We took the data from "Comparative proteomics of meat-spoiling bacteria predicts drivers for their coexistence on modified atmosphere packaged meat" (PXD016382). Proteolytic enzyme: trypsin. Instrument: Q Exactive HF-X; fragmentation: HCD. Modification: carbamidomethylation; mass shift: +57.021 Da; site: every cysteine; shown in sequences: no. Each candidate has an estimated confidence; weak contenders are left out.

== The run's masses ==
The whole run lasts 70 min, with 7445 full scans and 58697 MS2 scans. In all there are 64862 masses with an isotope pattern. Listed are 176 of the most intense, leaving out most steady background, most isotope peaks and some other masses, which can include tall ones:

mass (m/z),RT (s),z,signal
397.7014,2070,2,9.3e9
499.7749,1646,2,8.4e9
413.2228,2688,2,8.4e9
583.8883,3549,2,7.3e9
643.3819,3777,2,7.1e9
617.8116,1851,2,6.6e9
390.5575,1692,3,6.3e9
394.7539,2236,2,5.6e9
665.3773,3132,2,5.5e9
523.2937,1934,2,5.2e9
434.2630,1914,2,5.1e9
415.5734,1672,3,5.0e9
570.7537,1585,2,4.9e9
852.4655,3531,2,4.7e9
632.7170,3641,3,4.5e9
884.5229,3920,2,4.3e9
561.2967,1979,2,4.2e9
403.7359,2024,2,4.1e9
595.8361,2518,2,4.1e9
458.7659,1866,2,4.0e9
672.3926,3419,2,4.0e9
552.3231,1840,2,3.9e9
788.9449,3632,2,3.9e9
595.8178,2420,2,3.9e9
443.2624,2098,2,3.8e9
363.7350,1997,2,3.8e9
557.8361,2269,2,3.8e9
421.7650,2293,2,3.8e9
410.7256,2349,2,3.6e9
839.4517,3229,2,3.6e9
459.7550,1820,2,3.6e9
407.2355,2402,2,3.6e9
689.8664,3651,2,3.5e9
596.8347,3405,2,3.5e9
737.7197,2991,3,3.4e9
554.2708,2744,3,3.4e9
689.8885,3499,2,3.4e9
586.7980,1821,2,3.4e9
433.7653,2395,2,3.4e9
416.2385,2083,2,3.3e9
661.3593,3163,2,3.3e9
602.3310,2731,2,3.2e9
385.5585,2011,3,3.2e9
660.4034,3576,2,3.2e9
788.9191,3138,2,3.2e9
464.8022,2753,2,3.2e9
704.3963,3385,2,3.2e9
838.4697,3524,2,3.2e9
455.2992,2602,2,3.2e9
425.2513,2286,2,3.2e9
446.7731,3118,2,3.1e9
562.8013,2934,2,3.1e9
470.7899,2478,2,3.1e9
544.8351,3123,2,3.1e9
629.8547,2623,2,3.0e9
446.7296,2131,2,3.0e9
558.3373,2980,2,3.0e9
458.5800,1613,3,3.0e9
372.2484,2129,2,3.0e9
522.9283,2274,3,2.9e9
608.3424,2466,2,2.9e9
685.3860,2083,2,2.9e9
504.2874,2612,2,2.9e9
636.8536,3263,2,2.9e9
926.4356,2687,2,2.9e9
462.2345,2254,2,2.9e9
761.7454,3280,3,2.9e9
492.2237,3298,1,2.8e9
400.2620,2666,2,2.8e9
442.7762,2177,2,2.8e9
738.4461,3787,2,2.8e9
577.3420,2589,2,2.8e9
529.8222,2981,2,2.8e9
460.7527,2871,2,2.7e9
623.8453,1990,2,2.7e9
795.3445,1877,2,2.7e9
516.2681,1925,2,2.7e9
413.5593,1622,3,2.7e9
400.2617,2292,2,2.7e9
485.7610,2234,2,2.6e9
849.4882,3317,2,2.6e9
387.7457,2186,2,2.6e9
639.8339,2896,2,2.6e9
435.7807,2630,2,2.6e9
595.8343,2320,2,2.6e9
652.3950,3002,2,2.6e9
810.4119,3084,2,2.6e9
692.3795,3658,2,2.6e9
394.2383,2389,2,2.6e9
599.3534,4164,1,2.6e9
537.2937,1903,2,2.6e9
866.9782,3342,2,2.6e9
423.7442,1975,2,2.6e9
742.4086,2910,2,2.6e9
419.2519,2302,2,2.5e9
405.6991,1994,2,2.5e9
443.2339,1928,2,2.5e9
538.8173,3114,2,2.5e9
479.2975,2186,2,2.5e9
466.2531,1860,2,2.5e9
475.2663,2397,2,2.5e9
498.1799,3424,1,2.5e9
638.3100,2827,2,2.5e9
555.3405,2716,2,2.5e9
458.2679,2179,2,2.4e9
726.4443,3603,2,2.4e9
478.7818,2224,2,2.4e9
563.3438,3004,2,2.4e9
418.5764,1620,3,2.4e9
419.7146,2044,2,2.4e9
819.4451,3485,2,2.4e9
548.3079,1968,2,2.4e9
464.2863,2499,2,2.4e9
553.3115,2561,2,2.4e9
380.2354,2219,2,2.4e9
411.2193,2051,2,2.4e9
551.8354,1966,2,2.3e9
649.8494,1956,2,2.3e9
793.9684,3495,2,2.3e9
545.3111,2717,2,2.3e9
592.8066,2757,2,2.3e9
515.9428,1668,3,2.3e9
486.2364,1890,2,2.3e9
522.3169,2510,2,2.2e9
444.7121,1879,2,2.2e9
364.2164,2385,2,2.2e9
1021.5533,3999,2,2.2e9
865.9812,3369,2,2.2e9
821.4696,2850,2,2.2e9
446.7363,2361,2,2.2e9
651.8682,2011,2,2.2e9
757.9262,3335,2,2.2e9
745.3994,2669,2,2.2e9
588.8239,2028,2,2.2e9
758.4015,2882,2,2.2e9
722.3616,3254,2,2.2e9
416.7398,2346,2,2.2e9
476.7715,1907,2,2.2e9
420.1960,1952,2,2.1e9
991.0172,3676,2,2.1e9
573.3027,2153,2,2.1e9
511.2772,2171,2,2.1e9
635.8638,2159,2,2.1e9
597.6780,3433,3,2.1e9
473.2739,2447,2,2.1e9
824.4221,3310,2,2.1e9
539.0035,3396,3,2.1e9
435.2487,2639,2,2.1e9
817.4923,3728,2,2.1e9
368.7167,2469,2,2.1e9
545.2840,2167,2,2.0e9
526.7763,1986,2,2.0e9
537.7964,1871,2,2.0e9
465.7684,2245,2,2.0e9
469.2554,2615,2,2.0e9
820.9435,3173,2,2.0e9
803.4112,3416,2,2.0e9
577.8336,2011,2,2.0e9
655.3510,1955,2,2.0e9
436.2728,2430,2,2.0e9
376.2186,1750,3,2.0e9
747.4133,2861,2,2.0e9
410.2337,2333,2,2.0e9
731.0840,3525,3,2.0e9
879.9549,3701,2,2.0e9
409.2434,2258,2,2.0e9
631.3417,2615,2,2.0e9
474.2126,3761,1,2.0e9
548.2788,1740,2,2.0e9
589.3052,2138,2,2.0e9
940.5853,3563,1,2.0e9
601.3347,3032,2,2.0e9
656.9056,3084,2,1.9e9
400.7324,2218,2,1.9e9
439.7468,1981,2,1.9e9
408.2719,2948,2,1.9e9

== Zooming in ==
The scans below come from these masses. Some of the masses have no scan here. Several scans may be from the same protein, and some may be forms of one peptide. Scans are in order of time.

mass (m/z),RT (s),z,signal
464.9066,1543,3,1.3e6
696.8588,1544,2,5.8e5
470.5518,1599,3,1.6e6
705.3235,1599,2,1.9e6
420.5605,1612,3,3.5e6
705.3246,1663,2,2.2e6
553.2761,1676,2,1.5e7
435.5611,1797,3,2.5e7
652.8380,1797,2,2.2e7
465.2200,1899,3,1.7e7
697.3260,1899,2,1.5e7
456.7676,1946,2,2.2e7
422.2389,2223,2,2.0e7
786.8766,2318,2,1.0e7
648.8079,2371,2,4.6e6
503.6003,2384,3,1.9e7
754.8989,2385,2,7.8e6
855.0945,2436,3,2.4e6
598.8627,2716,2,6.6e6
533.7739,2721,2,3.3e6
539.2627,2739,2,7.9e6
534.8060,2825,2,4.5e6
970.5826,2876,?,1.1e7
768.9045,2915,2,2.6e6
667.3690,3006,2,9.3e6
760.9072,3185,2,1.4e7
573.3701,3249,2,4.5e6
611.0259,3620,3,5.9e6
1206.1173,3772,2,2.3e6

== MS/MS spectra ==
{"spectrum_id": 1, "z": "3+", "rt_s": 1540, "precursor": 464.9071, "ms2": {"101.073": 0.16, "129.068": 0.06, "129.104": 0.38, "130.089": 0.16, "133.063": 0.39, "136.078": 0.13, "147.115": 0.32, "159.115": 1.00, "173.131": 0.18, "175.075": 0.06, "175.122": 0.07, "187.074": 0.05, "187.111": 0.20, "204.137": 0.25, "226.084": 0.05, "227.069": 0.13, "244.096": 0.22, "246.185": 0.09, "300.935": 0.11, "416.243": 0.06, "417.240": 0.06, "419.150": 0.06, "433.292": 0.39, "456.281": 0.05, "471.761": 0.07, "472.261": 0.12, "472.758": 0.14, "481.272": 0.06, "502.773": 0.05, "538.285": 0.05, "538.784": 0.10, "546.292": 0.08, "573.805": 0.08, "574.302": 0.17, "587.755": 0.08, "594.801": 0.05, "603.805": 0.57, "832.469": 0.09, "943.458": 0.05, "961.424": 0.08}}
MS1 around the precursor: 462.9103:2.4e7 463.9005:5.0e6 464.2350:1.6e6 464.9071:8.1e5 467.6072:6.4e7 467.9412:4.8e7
Interpreted peaks: 159.115 [a2]; 603.805 [y11^2]; 129.104 [y1-18]; 147.115 [y1]; 187.111 [b2]; 173.131 [y3^2]; 130.089 [y1-17]; 246.185 [y2]; 546.292 [y10^2]; 594.801 [y11-18^2]; 502.773 [y9^2]
Leading candidate: SVDSDEEKGTVVK [0.99]
Protein: PASTA domain-containing protein (CNY62_05020, A0A291BXH5)

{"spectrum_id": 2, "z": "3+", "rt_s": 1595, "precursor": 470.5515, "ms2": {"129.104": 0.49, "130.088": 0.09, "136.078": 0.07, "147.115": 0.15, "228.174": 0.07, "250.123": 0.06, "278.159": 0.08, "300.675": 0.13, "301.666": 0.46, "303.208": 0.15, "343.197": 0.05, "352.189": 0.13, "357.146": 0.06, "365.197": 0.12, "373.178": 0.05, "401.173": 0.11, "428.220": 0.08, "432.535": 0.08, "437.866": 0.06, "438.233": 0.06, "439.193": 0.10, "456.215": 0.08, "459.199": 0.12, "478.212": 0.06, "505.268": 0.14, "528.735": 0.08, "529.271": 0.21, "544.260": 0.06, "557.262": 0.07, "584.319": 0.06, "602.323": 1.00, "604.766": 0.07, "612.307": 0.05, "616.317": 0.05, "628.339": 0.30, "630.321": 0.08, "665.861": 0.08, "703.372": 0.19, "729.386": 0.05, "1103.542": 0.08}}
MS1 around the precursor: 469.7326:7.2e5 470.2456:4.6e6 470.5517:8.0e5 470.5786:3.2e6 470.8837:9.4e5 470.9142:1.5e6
Interpreted peaks: 147.115 [y1]; 130.088 [y1-17]; 528.735 [y8^2]; 136.078 [immonium Y]; 544.260 [y4]; 478.212 [y7^2]
Leading candidate: NPAATM[Oxidation]TYHEMK [0.90]
Protein: Ribonuclease P protein component (rnpA, A0A1D2JZ89)

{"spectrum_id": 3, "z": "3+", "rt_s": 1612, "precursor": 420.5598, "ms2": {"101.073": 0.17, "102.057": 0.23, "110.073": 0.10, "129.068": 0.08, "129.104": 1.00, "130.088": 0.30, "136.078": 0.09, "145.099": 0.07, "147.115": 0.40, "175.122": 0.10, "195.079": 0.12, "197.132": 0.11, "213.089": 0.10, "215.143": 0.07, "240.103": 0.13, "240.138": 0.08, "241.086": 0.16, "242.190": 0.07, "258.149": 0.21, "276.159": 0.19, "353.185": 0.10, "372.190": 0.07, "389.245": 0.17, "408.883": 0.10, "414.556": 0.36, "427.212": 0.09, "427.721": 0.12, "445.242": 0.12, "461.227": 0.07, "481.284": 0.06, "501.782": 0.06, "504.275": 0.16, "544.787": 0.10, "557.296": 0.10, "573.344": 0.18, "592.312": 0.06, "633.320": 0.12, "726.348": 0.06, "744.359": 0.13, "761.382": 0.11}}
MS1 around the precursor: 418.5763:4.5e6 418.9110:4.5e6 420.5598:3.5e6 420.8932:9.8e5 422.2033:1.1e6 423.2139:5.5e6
Interpreted peaks: 129.104 [y1-18]; 147.115 [y1]; 414.556 [prec-18^3]; 130.088 [y1-17]; 102.057 [immonium E]; 258.149 [y2-18]; 276.159 [y2]; 101.073 [a1]; 389.245 [y3]; 504.275 [y4]; 241.086 [b2-17]; 744.359 [y6-17]; 240.103 [b2-18]; 445.242 [y7^2]; 633.320 [y5]; 761.382 [y6]; 353.185 [b3-18]; 557.296 [y9-18^2]; 427.212 [b7-18^2]; 242.190 [LK internal]; 372.190 [y6-18^2]; 481.284 [b4-18]; 501.782 [y8^2]
Leading candidate: QELKQEDIEK [0.99]
Protein: Helicase-exonuclease AddAB subunit AddB (addB, A0A1D2LUC4)

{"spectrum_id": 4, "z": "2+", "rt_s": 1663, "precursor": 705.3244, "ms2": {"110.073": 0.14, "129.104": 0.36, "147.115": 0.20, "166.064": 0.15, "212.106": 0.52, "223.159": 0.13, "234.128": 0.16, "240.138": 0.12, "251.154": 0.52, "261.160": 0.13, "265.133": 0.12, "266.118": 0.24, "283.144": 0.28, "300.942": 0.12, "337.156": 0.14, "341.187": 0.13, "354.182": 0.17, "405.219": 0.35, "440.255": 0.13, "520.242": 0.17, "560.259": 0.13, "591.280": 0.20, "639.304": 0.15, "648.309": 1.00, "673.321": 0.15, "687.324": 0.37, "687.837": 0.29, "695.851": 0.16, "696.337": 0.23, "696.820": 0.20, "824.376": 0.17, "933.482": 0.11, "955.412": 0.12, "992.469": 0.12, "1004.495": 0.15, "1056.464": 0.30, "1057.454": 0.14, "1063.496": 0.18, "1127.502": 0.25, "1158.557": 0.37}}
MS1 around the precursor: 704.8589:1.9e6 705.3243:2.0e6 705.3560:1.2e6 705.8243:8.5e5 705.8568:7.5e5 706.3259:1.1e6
Interpreted peaks: 212.106 [b2]; 687.324 [b7]; 129.104 [y1-18]; 1056.464 [y8]; 283.144 [b3]; 1127.502 [y9]; 266.118 [b3-17]; 147.115 [y1]; 1063.496 [y9-64]; 354.182 [b4]; 824.376 [y6]; 673.321 [prec-64^2]; 337.156 [b4-17]; 110.073 [immonium H]; 341.187 [PAAT internal]; 560.259 [y4]; 992.469 [y8-64]; 265.133 [b3-18]; 955.412 [y7]; 240.138 [PAA internal]
Leading candidate: NPAATMTYHEM[Oxidation]K [0.99]
Protein: Ribonuclease P protein component (rnpA, A0A1D2JZ89)

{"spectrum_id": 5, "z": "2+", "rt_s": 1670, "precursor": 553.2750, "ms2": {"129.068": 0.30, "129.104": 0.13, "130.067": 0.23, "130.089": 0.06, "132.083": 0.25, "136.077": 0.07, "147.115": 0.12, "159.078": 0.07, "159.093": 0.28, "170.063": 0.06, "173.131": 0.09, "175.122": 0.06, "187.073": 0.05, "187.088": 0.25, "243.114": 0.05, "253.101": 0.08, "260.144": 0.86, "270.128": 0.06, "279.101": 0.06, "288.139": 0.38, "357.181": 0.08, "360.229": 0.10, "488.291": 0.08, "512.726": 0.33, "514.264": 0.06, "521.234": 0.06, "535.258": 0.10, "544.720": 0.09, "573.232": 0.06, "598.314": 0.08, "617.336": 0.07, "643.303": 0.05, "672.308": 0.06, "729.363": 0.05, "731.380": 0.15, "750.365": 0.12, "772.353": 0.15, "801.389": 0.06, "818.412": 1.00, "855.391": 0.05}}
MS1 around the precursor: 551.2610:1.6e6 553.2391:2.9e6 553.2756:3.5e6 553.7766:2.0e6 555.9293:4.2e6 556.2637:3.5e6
Interpreted peaks: 818.412 [y7]; 260.144 [a2]; 288.139 [b2]; 159.093 [immonium W]; 731.380 [y6]; 129.104 [y1-18]; 147.115 [y1]; 360.229 [y3]; 488.291 [y4]; 617.336 [y5]; 801.389 [y7-17]; 130.089 [y1-17]; 270.128 [b2-18]; 243.114 [QN internal]
Leading candidate: TWSNEQNVK [0.99]
Protein: PASTA domain-containing protein (CNY62_05020, A0A291BXH5)

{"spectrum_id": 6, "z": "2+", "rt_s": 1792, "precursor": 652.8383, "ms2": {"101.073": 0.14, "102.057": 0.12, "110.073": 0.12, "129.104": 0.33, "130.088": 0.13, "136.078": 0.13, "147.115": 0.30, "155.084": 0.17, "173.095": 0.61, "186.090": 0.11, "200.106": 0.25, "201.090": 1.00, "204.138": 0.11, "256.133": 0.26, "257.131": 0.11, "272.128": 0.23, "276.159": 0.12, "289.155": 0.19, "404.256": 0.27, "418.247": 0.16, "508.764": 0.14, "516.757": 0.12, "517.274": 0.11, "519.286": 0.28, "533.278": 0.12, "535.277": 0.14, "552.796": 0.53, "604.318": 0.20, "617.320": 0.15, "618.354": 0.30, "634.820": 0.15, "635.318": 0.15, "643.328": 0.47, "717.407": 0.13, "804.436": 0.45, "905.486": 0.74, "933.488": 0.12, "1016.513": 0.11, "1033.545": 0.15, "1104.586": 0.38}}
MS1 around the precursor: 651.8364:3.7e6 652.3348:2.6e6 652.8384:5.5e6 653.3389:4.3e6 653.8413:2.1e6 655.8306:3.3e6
Interpreted peaks: 201.090 [b2]; 905.486 [y7]; 173.095 [a2]; 552.796 [y9^2]; 804.436 [y6]; 1104.586 [y9]; 129.104 [y1-18]; 618.354 [y5]; 147.115 [y1]; 519.286 [y4]; 404.256 [y3]; 200.106 [AQ internal]; 272.128 [b3]; 1033.545 [y8]; 617.320 [y10^2]; 101.073 [immonium Q]; 508.764 [y8-17^2]; 130.088 [y1-17]; 276.159 [y2]; 102.057 [immonium E]; 1016.513 [y8-17]; 517.274 [y8^2]
Leading candidate: AEAQTWVDKEK [0.99]
Protein: PASTA domain-containing protein (CNY62_05020, A0A291BXH5)
Another precursor seems to contribute: QGANNTLADGSVR, charge 2, m/z 651.83; its peaks: 186.090 [b2]; 257.131 [b3]; 418.247 [y4]; 533.278 [y5]; 604.318 [y6]

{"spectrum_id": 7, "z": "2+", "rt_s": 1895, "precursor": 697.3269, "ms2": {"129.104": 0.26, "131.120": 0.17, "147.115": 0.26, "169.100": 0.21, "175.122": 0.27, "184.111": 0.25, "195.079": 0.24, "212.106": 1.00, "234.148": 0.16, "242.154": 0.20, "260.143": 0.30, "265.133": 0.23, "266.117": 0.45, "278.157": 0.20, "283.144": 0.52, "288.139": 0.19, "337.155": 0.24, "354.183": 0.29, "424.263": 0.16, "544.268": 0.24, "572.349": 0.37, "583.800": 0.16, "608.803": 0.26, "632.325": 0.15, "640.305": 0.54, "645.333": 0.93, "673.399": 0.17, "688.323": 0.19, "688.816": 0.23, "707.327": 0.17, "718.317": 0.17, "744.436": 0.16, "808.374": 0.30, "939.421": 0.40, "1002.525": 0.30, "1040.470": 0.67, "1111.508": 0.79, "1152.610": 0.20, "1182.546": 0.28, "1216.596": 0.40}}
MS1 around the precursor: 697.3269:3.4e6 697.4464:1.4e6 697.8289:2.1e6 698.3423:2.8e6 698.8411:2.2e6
Compared with scan 4, the neutral mass is about 15.99 Da lighter. The peaks in common include scan 4's b2, b3, b4 and y1. Moved by the same mass: that scan's y4 to 544.268, y6 to 808.374, y7 to 939.421, y8 to 1040.470, y9 to 1111.508.
Interpreted peaks: 212.106 [b2]; 1111.508 [y9]; 1040.470 [y8]; 640.305 [y11^2]; 283.144 [b3]; 266.117 [b3-17]; 939.421 [y7]; 808.374 [y6]; 354.183 [b4]; 1182.546 [y10]; 129.104 [y1-18]; 147.115 [y1]; 184.111 [a2]; 195.079 [b2-17]; 337.155 [b4-17]; 544.268 [y4]; 688.816 [prec-17^2]; 265.133 [b3-18]; 169.100 [PA internal]; 278.157 [y2]; 688.323 [prec-18^2]; 707.327 [y5]
Leading candidate: NPAATMTYHEMK [0.99]
Protein: Ribonuclease P protein component (rnpA, A0A1D2JZ89)

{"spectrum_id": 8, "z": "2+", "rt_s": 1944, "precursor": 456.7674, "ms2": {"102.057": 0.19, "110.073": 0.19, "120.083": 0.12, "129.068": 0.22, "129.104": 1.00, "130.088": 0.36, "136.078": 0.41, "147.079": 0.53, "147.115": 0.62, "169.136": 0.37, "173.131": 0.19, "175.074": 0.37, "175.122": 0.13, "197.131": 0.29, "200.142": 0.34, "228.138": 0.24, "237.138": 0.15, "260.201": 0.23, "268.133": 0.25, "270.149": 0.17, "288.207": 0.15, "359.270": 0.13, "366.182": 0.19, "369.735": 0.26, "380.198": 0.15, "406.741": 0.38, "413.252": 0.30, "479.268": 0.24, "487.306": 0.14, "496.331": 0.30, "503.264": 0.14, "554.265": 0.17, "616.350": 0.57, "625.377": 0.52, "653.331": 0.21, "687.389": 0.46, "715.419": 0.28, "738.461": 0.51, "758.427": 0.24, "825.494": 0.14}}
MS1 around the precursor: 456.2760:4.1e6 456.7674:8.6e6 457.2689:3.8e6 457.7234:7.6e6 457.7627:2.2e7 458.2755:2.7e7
Interpreted peaks: 129.104 [y1-18]; 147.115 [y1]; 147.079 [a2]; 625.377 [y5]; 738.461 [y6]; 175.074 [b2]; 130.088 [y1-17]; 413.252 [y7^2]; 496.331 [y4]; 369.735 [y6^2]; 479.268 [LEHV internal]; 260.201 [y2]; 653.331 [b6]; 102.057 [immonium E]; 110.073 [immonium H]; 366.182 [EHV internal]; 554.265 [b5]; 270.149 [b3-18]; 237.138 [HV internal]; 380.198 [LEH internal]; 825.494 [y7]; 359.270 [y3]
Leading candidate: SSLEHVLK [0.99]
Protein: Ribonuclease P protein component (rnpA, A0A1D2JZ89)

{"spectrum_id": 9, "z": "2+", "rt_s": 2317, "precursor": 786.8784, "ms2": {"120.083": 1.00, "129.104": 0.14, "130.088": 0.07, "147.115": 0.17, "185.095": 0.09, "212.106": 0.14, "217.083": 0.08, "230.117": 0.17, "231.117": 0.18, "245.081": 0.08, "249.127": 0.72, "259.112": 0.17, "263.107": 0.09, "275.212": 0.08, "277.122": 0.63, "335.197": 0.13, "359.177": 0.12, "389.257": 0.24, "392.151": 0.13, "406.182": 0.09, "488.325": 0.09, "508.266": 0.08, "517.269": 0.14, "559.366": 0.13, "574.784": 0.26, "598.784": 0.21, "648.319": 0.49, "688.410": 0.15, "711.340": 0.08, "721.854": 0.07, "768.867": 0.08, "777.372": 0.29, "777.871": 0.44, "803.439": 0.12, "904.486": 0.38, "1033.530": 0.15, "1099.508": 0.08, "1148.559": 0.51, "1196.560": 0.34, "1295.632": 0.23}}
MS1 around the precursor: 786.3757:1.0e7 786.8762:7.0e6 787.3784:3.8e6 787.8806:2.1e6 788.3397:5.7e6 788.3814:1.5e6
Interpreted peaks: 120.083 [immonium F]; 777.871 [prec-18^2]; 1196.560 [y11]; 598.784 [y11^2]; 230.117 [b2]; 147.115 [y1]; 129.104 [y1-18]; 212.106 [b2-18]; 359.177 [b3-18]; 711.340 [y6]; 1099.508 [y10]; 130.088 [y1-17]
Leading candidate: QTFPSSDVTADNYK [0.90]
Protein: PASTA domain-containing protein (CNY62_05020, A0A291BXH5)

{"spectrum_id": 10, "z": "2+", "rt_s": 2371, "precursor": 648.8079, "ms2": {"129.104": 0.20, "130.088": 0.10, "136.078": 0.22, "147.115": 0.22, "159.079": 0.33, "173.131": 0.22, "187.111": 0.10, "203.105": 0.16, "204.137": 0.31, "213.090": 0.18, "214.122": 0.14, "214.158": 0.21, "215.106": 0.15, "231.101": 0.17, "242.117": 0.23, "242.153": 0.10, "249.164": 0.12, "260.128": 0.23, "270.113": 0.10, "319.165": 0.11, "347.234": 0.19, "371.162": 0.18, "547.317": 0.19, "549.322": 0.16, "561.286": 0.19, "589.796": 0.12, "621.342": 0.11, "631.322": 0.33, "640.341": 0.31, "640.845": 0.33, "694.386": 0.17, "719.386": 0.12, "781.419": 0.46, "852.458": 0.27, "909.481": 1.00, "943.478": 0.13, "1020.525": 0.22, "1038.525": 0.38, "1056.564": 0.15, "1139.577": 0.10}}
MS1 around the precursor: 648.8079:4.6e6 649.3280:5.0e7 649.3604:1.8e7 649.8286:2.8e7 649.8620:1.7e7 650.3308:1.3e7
Interpreted peaks: 173.131 [a2]; 147.115 [y1]; 130.088 [y1-17]
Leading candidate: SICQFDVANDK [0.60]
Protein: Helicase-exonuclease AddAB subunit AddB (addB, A0A1D2LUC4), if the peptide is right

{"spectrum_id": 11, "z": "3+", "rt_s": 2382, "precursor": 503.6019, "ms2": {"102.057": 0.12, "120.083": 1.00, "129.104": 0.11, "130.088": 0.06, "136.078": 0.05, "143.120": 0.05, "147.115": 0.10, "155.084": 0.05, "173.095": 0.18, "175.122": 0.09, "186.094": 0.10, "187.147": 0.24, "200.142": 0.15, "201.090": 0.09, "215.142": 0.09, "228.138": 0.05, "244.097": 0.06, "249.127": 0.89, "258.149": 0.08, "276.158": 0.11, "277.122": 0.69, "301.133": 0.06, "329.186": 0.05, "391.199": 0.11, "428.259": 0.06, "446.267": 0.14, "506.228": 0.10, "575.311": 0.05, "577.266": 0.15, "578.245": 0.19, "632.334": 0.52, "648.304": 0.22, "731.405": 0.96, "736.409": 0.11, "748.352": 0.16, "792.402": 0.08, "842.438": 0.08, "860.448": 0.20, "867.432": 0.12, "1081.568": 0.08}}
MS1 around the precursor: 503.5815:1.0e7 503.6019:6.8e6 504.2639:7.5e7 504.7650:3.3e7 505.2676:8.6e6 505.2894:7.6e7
Interpreted peaks: 120.083 [immonium F]; 173.095 [a2]; 748.352 [y6-18]; 867.432 [y7]; 147.115 [y1]; 201.090 [b2]; 1081.568 [y9]; 130.088 [y1-17]
Leading candidate: AENITITDDFNKK [0.90]
Protein: PASTA domain-containing protein (CNY62_05020, A0A291BXH5)

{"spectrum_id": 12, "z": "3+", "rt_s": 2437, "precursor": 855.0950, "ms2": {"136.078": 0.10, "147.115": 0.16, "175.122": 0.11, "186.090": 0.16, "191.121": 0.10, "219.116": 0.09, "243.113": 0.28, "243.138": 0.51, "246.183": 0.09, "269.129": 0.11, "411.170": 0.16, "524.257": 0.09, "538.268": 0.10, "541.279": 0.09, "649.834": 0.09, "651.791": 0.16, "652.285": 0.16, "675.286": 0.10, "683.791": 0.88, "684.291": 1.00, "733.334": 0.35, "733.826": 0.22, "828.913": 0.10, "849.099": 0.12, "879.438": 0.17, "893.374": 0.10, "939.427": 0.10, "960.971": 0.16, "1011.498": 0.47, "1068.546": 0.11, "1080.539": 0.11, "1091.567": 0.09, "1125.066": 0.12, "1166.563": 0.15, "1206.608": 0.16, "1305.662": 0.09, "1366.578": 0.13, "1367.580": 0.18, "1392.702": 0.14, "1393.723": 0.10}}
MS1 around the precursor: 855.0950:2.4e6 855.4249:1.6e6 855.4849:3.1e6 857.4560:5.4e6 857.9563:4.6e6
Interpreted peaks: 1011.498 [y18^2]; 243.113 [b3]; 879.438 [y16^2]; 411.170 [b5-17]; 186.090 [b2]; 147.115 [y1]; 1206.608 [y11]; 960.971 [y17^2]; 1392.702 [y13]; 1125.066 [y20^2]; 828.913 [y15^2]; 136.078 [immonium Y]; 541.279 [b6]; 246.183 [y2]; 1091.567 [y10]; 1305.662 [y12]; 524.257 [b6-17]
Leading candidate: ANGANITYTTYSVDSDEEKGTVVK as its M+1 isotope [0.99]
Protein: PASTA domain-containing protein (CNY62_05020, A0A291BXH5)

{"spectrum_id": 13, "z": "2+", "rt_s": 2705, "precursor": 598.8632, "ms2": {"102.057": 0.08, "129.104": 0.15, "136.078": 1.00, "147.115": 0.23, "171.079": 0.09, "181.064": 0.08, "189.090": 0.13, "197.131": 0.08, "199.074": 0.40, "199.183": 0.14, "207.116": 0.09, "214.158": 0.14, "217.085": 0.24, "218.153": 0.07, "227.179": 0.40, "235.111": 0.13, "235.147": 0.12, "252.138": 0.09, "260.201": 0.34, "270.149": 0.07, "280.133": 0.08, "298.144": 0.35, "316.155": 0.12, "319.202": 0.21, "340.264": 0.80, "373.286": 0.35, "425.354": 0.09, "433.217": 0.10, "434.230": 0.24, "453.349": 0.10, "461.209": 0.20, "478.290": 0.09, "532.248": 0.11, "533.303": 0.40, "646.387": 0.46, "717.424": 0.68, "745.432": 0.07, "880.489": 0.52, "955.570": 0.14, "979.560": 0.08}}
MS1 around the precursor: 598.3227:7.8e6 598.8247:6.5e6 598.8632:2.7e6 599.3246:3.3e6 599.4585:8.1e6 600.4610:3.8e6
Interpreted peaks: 147.115 [y1]; 955.570 [y9]; 214.158 [a2]; 478.290 [y9^2]; 745.432 [y7]
Leading candidate: QLPIAQQLTGK [0.90]
Protein: Uncharacterized membrane protein YmcC (BTBSAS_20021, A0A2X0S843)

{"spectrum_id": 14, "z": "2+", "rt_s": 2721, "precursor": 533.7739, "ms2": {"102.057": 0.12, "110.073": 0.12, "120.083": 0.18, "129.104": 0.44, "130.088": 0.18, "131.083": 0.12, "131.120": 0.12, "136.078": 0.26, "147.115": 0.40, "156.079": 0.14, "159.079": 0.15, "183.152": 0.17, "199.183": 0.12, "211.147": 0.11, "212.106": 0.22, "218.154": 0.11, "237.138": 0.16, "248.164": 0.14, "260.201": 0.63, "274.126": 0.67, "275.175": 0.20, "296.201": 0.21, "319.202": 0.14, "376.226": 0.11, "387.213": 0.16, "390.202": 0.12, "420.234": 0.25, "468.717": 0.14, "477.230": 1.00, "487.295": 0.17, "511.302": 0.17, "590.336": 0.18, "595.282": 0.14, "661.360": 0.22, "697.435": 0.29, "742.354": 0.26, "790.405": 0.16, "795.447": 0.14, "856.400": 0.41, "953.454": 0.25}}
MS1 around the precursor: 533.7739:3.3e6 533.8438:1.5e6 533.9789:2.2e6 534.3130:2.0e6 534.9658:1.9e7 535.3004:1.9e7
Interpreted peaks: 477.230 [y8^2]; 129.104 [y1-18]; 856.400 [y7]; 147.115 [y1]; 742.354 [y6]; 953.454 [y8]; 120.083 [immonium F]; 130.088 [y1-17]; 183.152 [a2]; 595.282 [y5]; 468.717 [y8-17^2]; 248.164 [y2]; 102.057 [immonium E]; 211.147 [b2]
Leading candidate: LPNFSEMTK [0.99]
Protein: PASTA domain-containing protein (CNY62_05020, A0A291BXH5)

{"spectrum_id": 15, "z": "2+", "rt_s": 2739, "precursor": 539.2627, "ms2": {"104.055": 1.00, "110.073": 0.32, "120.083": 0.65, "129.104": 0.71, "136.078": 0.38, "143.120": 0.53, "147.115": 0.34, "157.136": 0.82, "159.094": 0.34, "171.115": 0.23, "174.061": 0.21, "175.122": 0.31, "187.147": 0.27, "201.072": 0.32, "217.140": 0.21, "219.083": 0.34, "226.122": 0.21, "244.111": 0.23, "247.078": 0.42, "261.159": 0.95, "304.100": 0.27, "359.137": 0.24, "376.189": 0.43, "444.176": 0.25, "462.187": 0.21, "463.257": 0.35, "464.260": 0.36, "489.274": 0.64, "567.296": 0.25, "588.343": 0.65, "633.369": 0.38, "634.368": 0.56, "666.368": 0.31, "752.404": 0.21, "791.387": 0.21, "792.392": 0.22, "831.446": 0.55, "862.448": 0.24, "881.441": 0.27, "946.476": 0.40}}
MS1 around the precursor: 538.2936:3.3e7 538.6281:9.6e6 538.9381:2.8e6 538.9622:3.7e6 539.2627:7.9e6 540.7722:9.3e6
Interpreted peaks: 104.055 [immonium M]; 261.159 [y2]; 129.104 [y1-18]; 588.343 [y5]; 489.274 [y4]; 831.446 [y7]; 376.189 [y3]; 247.078 [b2]; 946.476 [y8]; 159.094 [immonium W]; 219.083 [a2]; 147.115 [y1]; 304.100 [b3]; 244.111 [GW internal]
Leading candidate: MDGWVLDNK [0.99]
Protein: Helicase-exonuclease AddAB subunit AddB (addB, A0A1D2LUC4)

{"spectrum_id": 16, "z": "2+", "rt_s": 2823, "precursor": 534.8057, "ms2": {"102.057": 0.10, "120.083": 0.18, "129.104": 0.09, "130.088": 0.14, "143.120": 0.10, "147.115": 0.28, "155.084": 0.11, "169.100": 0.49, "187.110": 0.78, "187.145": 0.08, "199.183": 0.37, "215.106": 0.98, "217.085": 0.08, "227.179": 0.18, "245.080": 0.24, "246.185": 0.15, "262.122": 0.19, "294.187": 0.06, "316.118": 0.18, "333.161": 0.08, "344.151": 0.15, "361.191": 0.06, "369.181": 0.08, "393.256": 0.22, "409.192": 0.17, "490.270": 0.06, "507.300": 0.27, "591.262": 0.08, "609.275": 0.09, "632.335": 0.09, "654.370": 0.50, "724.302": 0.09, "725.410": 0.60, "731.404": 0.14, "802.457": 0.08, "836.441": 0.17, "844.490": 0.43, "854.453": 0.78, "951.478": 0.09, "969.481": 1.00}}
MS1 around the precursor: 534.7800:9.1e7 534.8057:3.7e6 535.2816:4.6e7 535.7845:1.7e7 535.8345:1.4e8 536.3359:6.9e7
Interpreted peaks: 725.410 [y6]; 147.115 [y1]; 120.083 [immonium F]; 836.441 [y7-17]; 130.088 [y1-17]; 187.145 [a2]; 294.187 [y2]
Leading candidate: LTQNGFIFK as its M+1 isotope [0.55]
Protein: Putative nucleotide- or NAD- binding protein (Epimerase family protein YfhF) (BTBSAS_260007, A0A2X0QIS7), if the peptide is right

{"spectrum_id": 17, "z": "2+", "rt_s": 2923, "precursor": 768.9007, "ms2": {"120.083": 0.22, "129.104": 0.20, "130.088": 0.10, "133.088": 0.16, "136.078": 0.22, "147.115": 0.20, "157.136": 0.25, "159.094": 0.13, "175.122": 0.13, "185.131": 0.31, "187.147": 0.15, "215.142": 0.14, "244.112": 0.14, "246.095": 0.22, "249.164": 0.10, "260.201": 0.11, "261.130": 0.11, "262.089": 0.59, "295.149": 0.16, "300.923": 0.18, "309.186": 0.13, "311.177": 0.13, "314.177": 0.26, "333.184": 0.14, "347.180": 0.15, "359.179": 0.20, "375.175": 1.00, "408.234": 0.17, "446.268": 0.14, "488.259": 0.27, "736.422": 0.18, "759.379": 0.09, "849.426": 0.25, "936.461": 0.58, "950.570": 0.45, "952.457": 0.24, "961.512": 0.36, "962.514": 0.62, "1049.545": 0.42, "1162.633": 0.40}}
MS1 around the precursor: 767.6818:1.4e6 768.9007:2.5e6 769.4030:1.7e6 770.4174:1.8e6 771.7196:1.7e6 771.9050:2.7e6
Interpreted peaks: 375.175 [b3]; 262.089 [b2]; 936.461 [y10]; 1049.545 [y11]; 1162.633 [y12]; 488.259 [b4]; 849.426 [y9]; 129.104 [y1-18]; 359.179 [GMIG internal]; 147.115 [y1]; 347.180 [a3]; 333.184 [y3]; 446.268 [y4]; 311.177 [b3-64]; 130.088 [y1-17]
Leading candidate: M[Oxidation]NILISGGTGMIGEK [0.99]
Protein: Putative nucleotide- or NAD- binding protein (Epimerase family protein YfhF) (BTBSAS_260007, A0A2X0QIS7)

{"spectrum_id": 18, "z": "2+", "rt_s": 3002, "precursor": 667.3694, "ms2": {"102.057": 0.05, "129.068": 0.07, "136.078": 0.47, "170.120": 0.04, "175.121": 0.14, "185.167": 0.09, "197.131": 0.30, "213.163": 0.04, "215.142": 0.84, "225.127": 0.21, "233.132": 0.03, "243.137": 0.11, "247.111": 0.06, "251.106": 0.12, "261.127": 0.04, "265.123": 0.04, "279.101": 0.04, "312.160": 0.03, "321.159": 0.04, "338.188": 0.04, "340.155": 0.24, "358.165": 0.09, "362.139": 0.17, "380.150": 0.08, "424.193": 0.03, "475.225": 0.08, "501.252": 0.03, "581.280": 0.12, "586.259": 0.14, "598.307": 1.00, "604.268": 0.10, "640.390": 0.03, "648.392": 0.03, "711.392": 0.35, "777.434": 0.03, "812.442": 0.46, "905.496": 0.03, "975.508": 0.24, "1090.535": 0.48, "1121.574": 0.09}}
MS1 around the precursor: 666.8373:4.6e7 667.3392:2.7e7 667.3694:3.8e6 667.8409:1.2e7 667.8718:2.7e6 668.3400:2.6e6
Interpreted peaks: 175.121 [y1]; 1121.574 [y9]; 185.167 [a2]; 102.057 [immonium E]; 213.163 [b2]; 648.392 [y5]; 777.434 [y6]; 905.496 [y7]
Leading candidate: VLSEQEFNVLR [0.90]
Protein: Helicase-exonuclease AddAB subunit AddB (addB, A0A1D2LUC4)
Another precursor seems to contribute: EIDYTLPYYR, charge 2, m/z 666.84; its peaks: 243.137 [b2]; 338.188 [y2]; 358.165 [b3]; 501.252 [y3]; 598.307 [y4]; 711.392 [y5]; 812.442 [y6]; 975.508 [y7]; 1090.535 [y8]

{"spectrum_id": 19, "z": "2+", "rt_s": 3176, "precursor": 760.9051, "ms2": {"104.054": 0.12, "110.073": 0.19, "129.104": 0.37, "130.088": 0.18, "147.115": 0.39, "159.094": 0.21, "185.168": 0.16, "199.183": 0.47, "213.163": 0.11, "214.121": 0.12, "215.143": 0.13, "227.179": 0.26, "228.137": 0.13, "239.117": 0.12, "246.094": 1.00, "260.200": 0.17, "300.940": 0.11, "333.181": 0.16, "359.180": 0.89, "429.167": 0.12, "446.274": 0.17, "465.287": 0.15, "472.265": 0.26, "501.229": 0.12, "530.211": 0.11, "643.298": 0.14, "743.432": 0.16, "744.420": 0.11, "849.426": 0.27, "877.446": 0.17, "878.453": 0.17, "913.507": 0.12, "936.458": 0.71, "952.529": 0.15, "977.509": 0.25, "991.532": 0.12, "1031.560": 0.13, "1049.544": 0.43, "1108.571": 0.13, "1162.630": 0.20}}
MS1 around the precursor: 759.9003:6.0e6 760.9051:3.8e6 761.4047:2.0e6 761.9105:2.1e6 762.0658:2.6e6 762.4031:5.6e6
Compared with scan 17, this peptide measures about 15.99 Da lighter. Recurring here: that scan's y1, y3, y9, y10, y11 and y12. Moved by the same mass: scan 17's b2 to 246.094, b3 to 359.180, b4 to 472.265.
Interpreted peaks: 246.094 [b2]; 359.180 [b3]; 936.458 [y10]; 199.183 [IL-28 internal]; 1049.544 [y11]; 147.115 [y1]; 129.104 [y1-18]; 849.426 [y9]; 472.265 [b4]; 227.179 [IL internal]; 1162.630 [y12]; 130.088 [y1-17]; 333.181 [y3]; 228.137 [NI internal]; 104.054 [immonium M]
Leading candidate: MNILISGGTGMIGEK [0.99]
Protein: Putative nucleotide- or NAD- binding protein (Epimerase family protein YfhF) (BTBSAS_260007, A0A2X0QIS7)

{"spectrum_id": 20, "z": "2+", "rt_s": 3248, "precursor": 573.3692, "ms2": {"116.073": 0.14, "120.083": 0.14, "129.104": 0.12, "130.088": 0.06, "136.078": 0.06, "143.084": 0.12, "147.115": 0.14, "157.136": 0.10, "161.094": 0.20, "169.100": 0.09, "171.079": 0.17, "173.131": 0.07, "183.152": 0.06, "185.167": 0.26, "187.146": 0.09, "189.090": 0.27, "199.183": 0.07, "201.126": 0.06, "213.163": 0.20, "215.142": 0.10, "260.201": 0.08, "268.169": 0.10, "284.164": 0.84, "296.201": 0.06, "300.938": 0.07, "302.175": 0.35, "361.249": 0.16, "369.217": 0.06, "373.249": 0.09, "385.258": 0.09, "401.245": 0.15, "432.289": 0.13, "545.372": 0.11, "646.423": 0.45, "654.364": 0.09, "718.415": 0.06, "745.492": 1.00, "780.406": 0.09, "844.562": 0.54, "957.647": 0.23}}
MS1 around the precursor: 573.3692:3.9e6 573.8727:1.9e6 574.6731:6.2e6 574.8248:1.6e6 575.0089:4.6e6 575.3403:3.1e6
Interpreted peaks: 745.492 [y7]; 284.164 [b3-18]; 844.562 [y8]; 646.423 [y6]; 302.175 [b3]; 189.090 [b2]; 185.167 [LV-28 internal]; 957.647 [y9]; 161.094 [a2]; 213.163 [LV internal]; 171.079 [b2-18]; 361.249 [y3]; 401.245 [b4]; 147.115 [y1]; 432.289 [y4]; 129.104 [y1-18]; 545.372 [y5]; 215.142 [TL internal]; 373.249 [y7^2]; 187.146 [TL-28 internal]; 260.201 [y2]; 173.131 [VT-28 internal]; 201.126 [VT internal]; 130.088 [y1-17]
Leading candidate: STLVVTIATLK [0.99]
Protein: PASTA domain-containing protein (CNY62_05020, A0A291BXH5)

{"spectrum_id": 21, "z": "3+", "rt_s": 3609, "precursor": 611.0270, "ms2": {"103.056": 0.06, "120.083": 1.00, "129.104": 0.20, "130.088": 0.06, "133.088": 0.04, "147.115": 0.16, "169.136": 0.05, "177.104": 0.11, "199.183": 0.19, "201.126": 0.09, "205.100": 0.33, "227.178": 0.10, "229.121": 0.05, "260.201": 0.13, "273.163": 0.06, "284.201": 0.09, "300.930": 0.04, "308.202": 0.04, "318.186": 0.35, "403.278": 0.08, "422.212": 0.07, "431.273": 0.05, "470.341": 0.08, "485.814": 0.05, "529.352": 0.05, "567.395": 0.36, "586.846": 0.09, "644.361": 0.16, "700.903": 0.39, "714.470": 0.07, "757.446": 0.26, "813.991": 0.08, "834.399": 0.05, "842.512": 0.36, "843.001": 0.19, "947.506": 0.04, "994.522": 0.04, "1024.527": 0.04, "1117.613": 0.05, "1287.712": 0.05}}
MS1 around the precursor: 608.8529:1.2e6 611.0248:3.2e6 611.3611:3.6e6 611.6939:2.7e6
Interpreted peaks: 120.083 [immonium F]; 700.903 [y13^2]; 567.395 [y5]; 318.186 [b3]; 205.100 [b2]; 757.446 [y14^2]; 129.104 [y1-18]; 199.183 [LI-28 internal]; 147.115 [y1]; 644.361 [y12^2]; 260.201 [y2]; 177.104 [a2]; 227.178 [LI internal]; 586.846 [y11^2]; 284.201 [y5^2]; 201.126 [LD-28 internal]; 403.278 [a4]; 813.991 [y15^2]; 470.341 [y4]; 714.470 [y6]; 130.088 [y1-17]; 431.273 [b4]; 1287.712 [y12]; 1117.613 [b11]; 229.121 [LD internal]; 485.814 [y9^2]; 308.202 [PPL internal]
Leading candidate: FGLILDSDKGAFPPLLK [0.99]
Protein: Putative nucleotide- or NAD- binding protein (Epimerase family protein YfhF) (BTBSAS_260007, A0A2X0QIS7)

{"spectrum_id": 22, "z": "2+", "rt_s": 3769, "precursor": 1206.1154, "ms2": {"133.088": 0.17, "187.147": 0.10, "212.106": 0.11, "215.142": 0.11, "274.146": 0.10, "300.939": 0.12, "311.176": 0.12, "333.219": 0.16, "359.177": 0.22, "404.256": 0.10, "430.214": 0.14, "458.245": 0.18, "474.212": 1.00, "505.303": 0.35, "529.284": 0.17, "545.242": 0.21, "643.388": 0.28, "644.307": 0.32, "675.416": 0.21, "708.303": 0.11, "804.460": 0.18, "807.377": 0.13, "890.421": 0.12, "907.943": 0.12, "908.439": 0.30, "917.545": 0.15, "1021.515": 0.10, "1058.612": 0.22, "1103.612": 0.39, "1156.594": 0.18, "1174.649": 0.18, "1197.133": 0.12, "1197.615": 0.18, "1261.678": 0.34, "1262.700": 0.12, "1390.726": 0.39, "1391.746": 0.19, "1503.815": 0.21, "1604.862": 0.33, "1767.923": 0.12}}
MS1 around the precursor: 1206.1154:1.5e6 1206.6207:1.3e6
Interpreted peaks: 1103.612 [y11]; 1390.726 [y14]; 505.303 [y5]; 1261.678 [y13]; 1604.862 [y16]; 644.307 [b6]; 908.439 [b8]; 359.177 [PNF internal]; 545.242 [PNFAD internal]; 675.416 [y7]; 1503.815 [y15]; 1174.649 [y12]; 804.460 [y8]; 1156.594 [y22^2]; 1197.615 [prec-17^2]; 458.245 [b4]; 529.284 [b5]; 333.219 [y3]; 917.545 [y9]; 430.214 [PNFA internal]; 807.377 [b7]; 890.421 [b8-18]; 311.176 [b3]; 1767.923 [y17]; 215.142 [TI internal]; 212.106 [PN internal]; 1021.515 [b9]; 404.256 [y4]; 187.147 [TI-28 internal]
Leading candidate: VPNFADYTIESAGEIEGITASVK [0.99]
Protein: PASTA domain-containing protein (CNY62_05020, A0A291BXH5)

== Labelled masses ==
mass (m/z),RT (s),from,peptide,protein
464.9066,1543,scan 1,SVDSDEEKGTVVK,PASTA domain-containing protein (A0A291BXH5)
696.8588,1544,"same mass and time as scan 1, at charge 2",SVDSDEEKGTVVK,PASTA domain-containing protein (A0A291BXH5)
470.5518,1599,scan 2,NPAATM[Oxidation]TYHEMK,rnpA
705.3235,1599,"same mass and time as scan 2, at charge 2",NPAATM[Oxidation]TYHEMK,rnpA
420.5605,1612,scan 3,QELKQEDIEK,addB
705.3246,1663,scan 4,NPAATMTYHEM[Oxidation]K,rnpA
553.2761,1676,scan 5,TWSNEQNVK,PASTA domain-containing protein (A0A291BXH5)
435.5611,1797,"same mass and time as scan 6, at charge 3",AEAQTWVDKEK,PASTA domain-containing protein (A0A291BXH5)
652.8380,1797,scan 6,AEAQTWVDKEK,PASTA domain-containing protein (A0A291BXH5)
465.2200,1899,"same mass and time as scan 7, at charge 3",NPAATMTYHEMK,rnpA
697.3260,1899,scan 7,NPAATMTYHEMK,rnpA
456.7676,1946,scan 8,SSLEHVLK,rnpA
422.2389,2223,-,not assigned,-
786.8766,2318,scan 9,QTFPSSDVTADNYK,PASTA domain-containing protein (A0A291BXH5)
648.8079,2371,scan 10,SICQFDVANDK (uncertain),"addB, if the peptide is right"
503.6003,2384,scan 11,AENITITDDFNKK,PASTA domain-containing protein (A0A291BXH5)
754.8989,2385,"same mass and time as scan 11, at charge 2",AENITITDDFNKK,PASTA domain-containing protein (A0A291BXH5)
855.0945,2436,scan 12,ANGANITYTTYSVDSDEEKGTVVK as its M+1 isotope,PASTA domain-containing protein (A0A291BXH5)
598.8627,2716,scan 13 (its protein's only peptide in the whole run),QLPIAQQLTGK,Uncharacterized membrane protein YmcC (A0A2X0S843) (rests on one peptide)
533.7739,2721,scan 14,LPNFSEMTK,PASTA domain-containing protein (A0A291BXH5)
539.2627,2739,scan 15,MDGWVLDNK,addB
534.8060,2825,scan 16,LTQNGFIFK as its M+1 isotope (uncertain),"Putative nucleotide- or NAD- binding protein (Epimerase family protein YfhF) (A0A2X0QIS7), if the peptide is right"
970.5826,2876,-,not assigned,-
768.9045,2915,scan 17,M[Oxidation]NILISGGTGMIGEK,Putative nucleotide- or NAD- binding protein (Epimerase family protein YfhF) (A0A2X0QIS7)
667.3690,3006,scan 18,VLSEQEFNVLR,addB
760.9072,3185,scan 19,MNILISGGTGMIGEK,Putative nucleotide- or NAD- binding protein (Epimerase family protein YfhF) (A0A2X0QIS7)
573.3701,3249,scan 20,STLVVTIATLK,PASTA domain-containing protein (A0A291BXH5)
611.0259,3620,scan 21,FGLILDSDKGAFPPLLK,Putative nucleotide- or NAD- binding protein (Epimerase family protein YfhF) (A0A2X0QIS7)
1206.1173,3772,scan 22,VPNFADYTIESAGEIEGITASVK,PASTA domain-containing protein (A0A291BXH5)

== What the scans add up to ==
- Scans 1, 5, 6, 9, 11, 12, 14, 20 and 22: 9 peptides of PASTA domain-containing protein (CNY62_05020, A0A291BXH5). These scans cover residues 142-150, 199-231, 240-253, 327-360 and 424-447 of its 515 residues.
- Scans 2, 4, 7 and 8: 2 peptides of Ribonuclease P protein component (rnpA, A0A1D2JZ89). These scans cover residues 89-108 of its 118 residues.
- Scans 3, 15 and 18: 3 peptides of Helicase-exonuclease AddAB subunit AddB (addB, A0A1D2LUC4). These scans cover residues 1014-1023, 1031-1039 and 1074-1084 of its 1160 residues. Scan 10 may belong here too.
- Scans 17, 19 and 21: 2 peptides of Putative nucleotide- or NAD- binding protein (Epimerase family protein YfhF) (BTBSAS_260007, A0A2X0QIS7). These scans cover residues 1-15 and 170-186 of its 306 residues. Scan 16 may belong here too.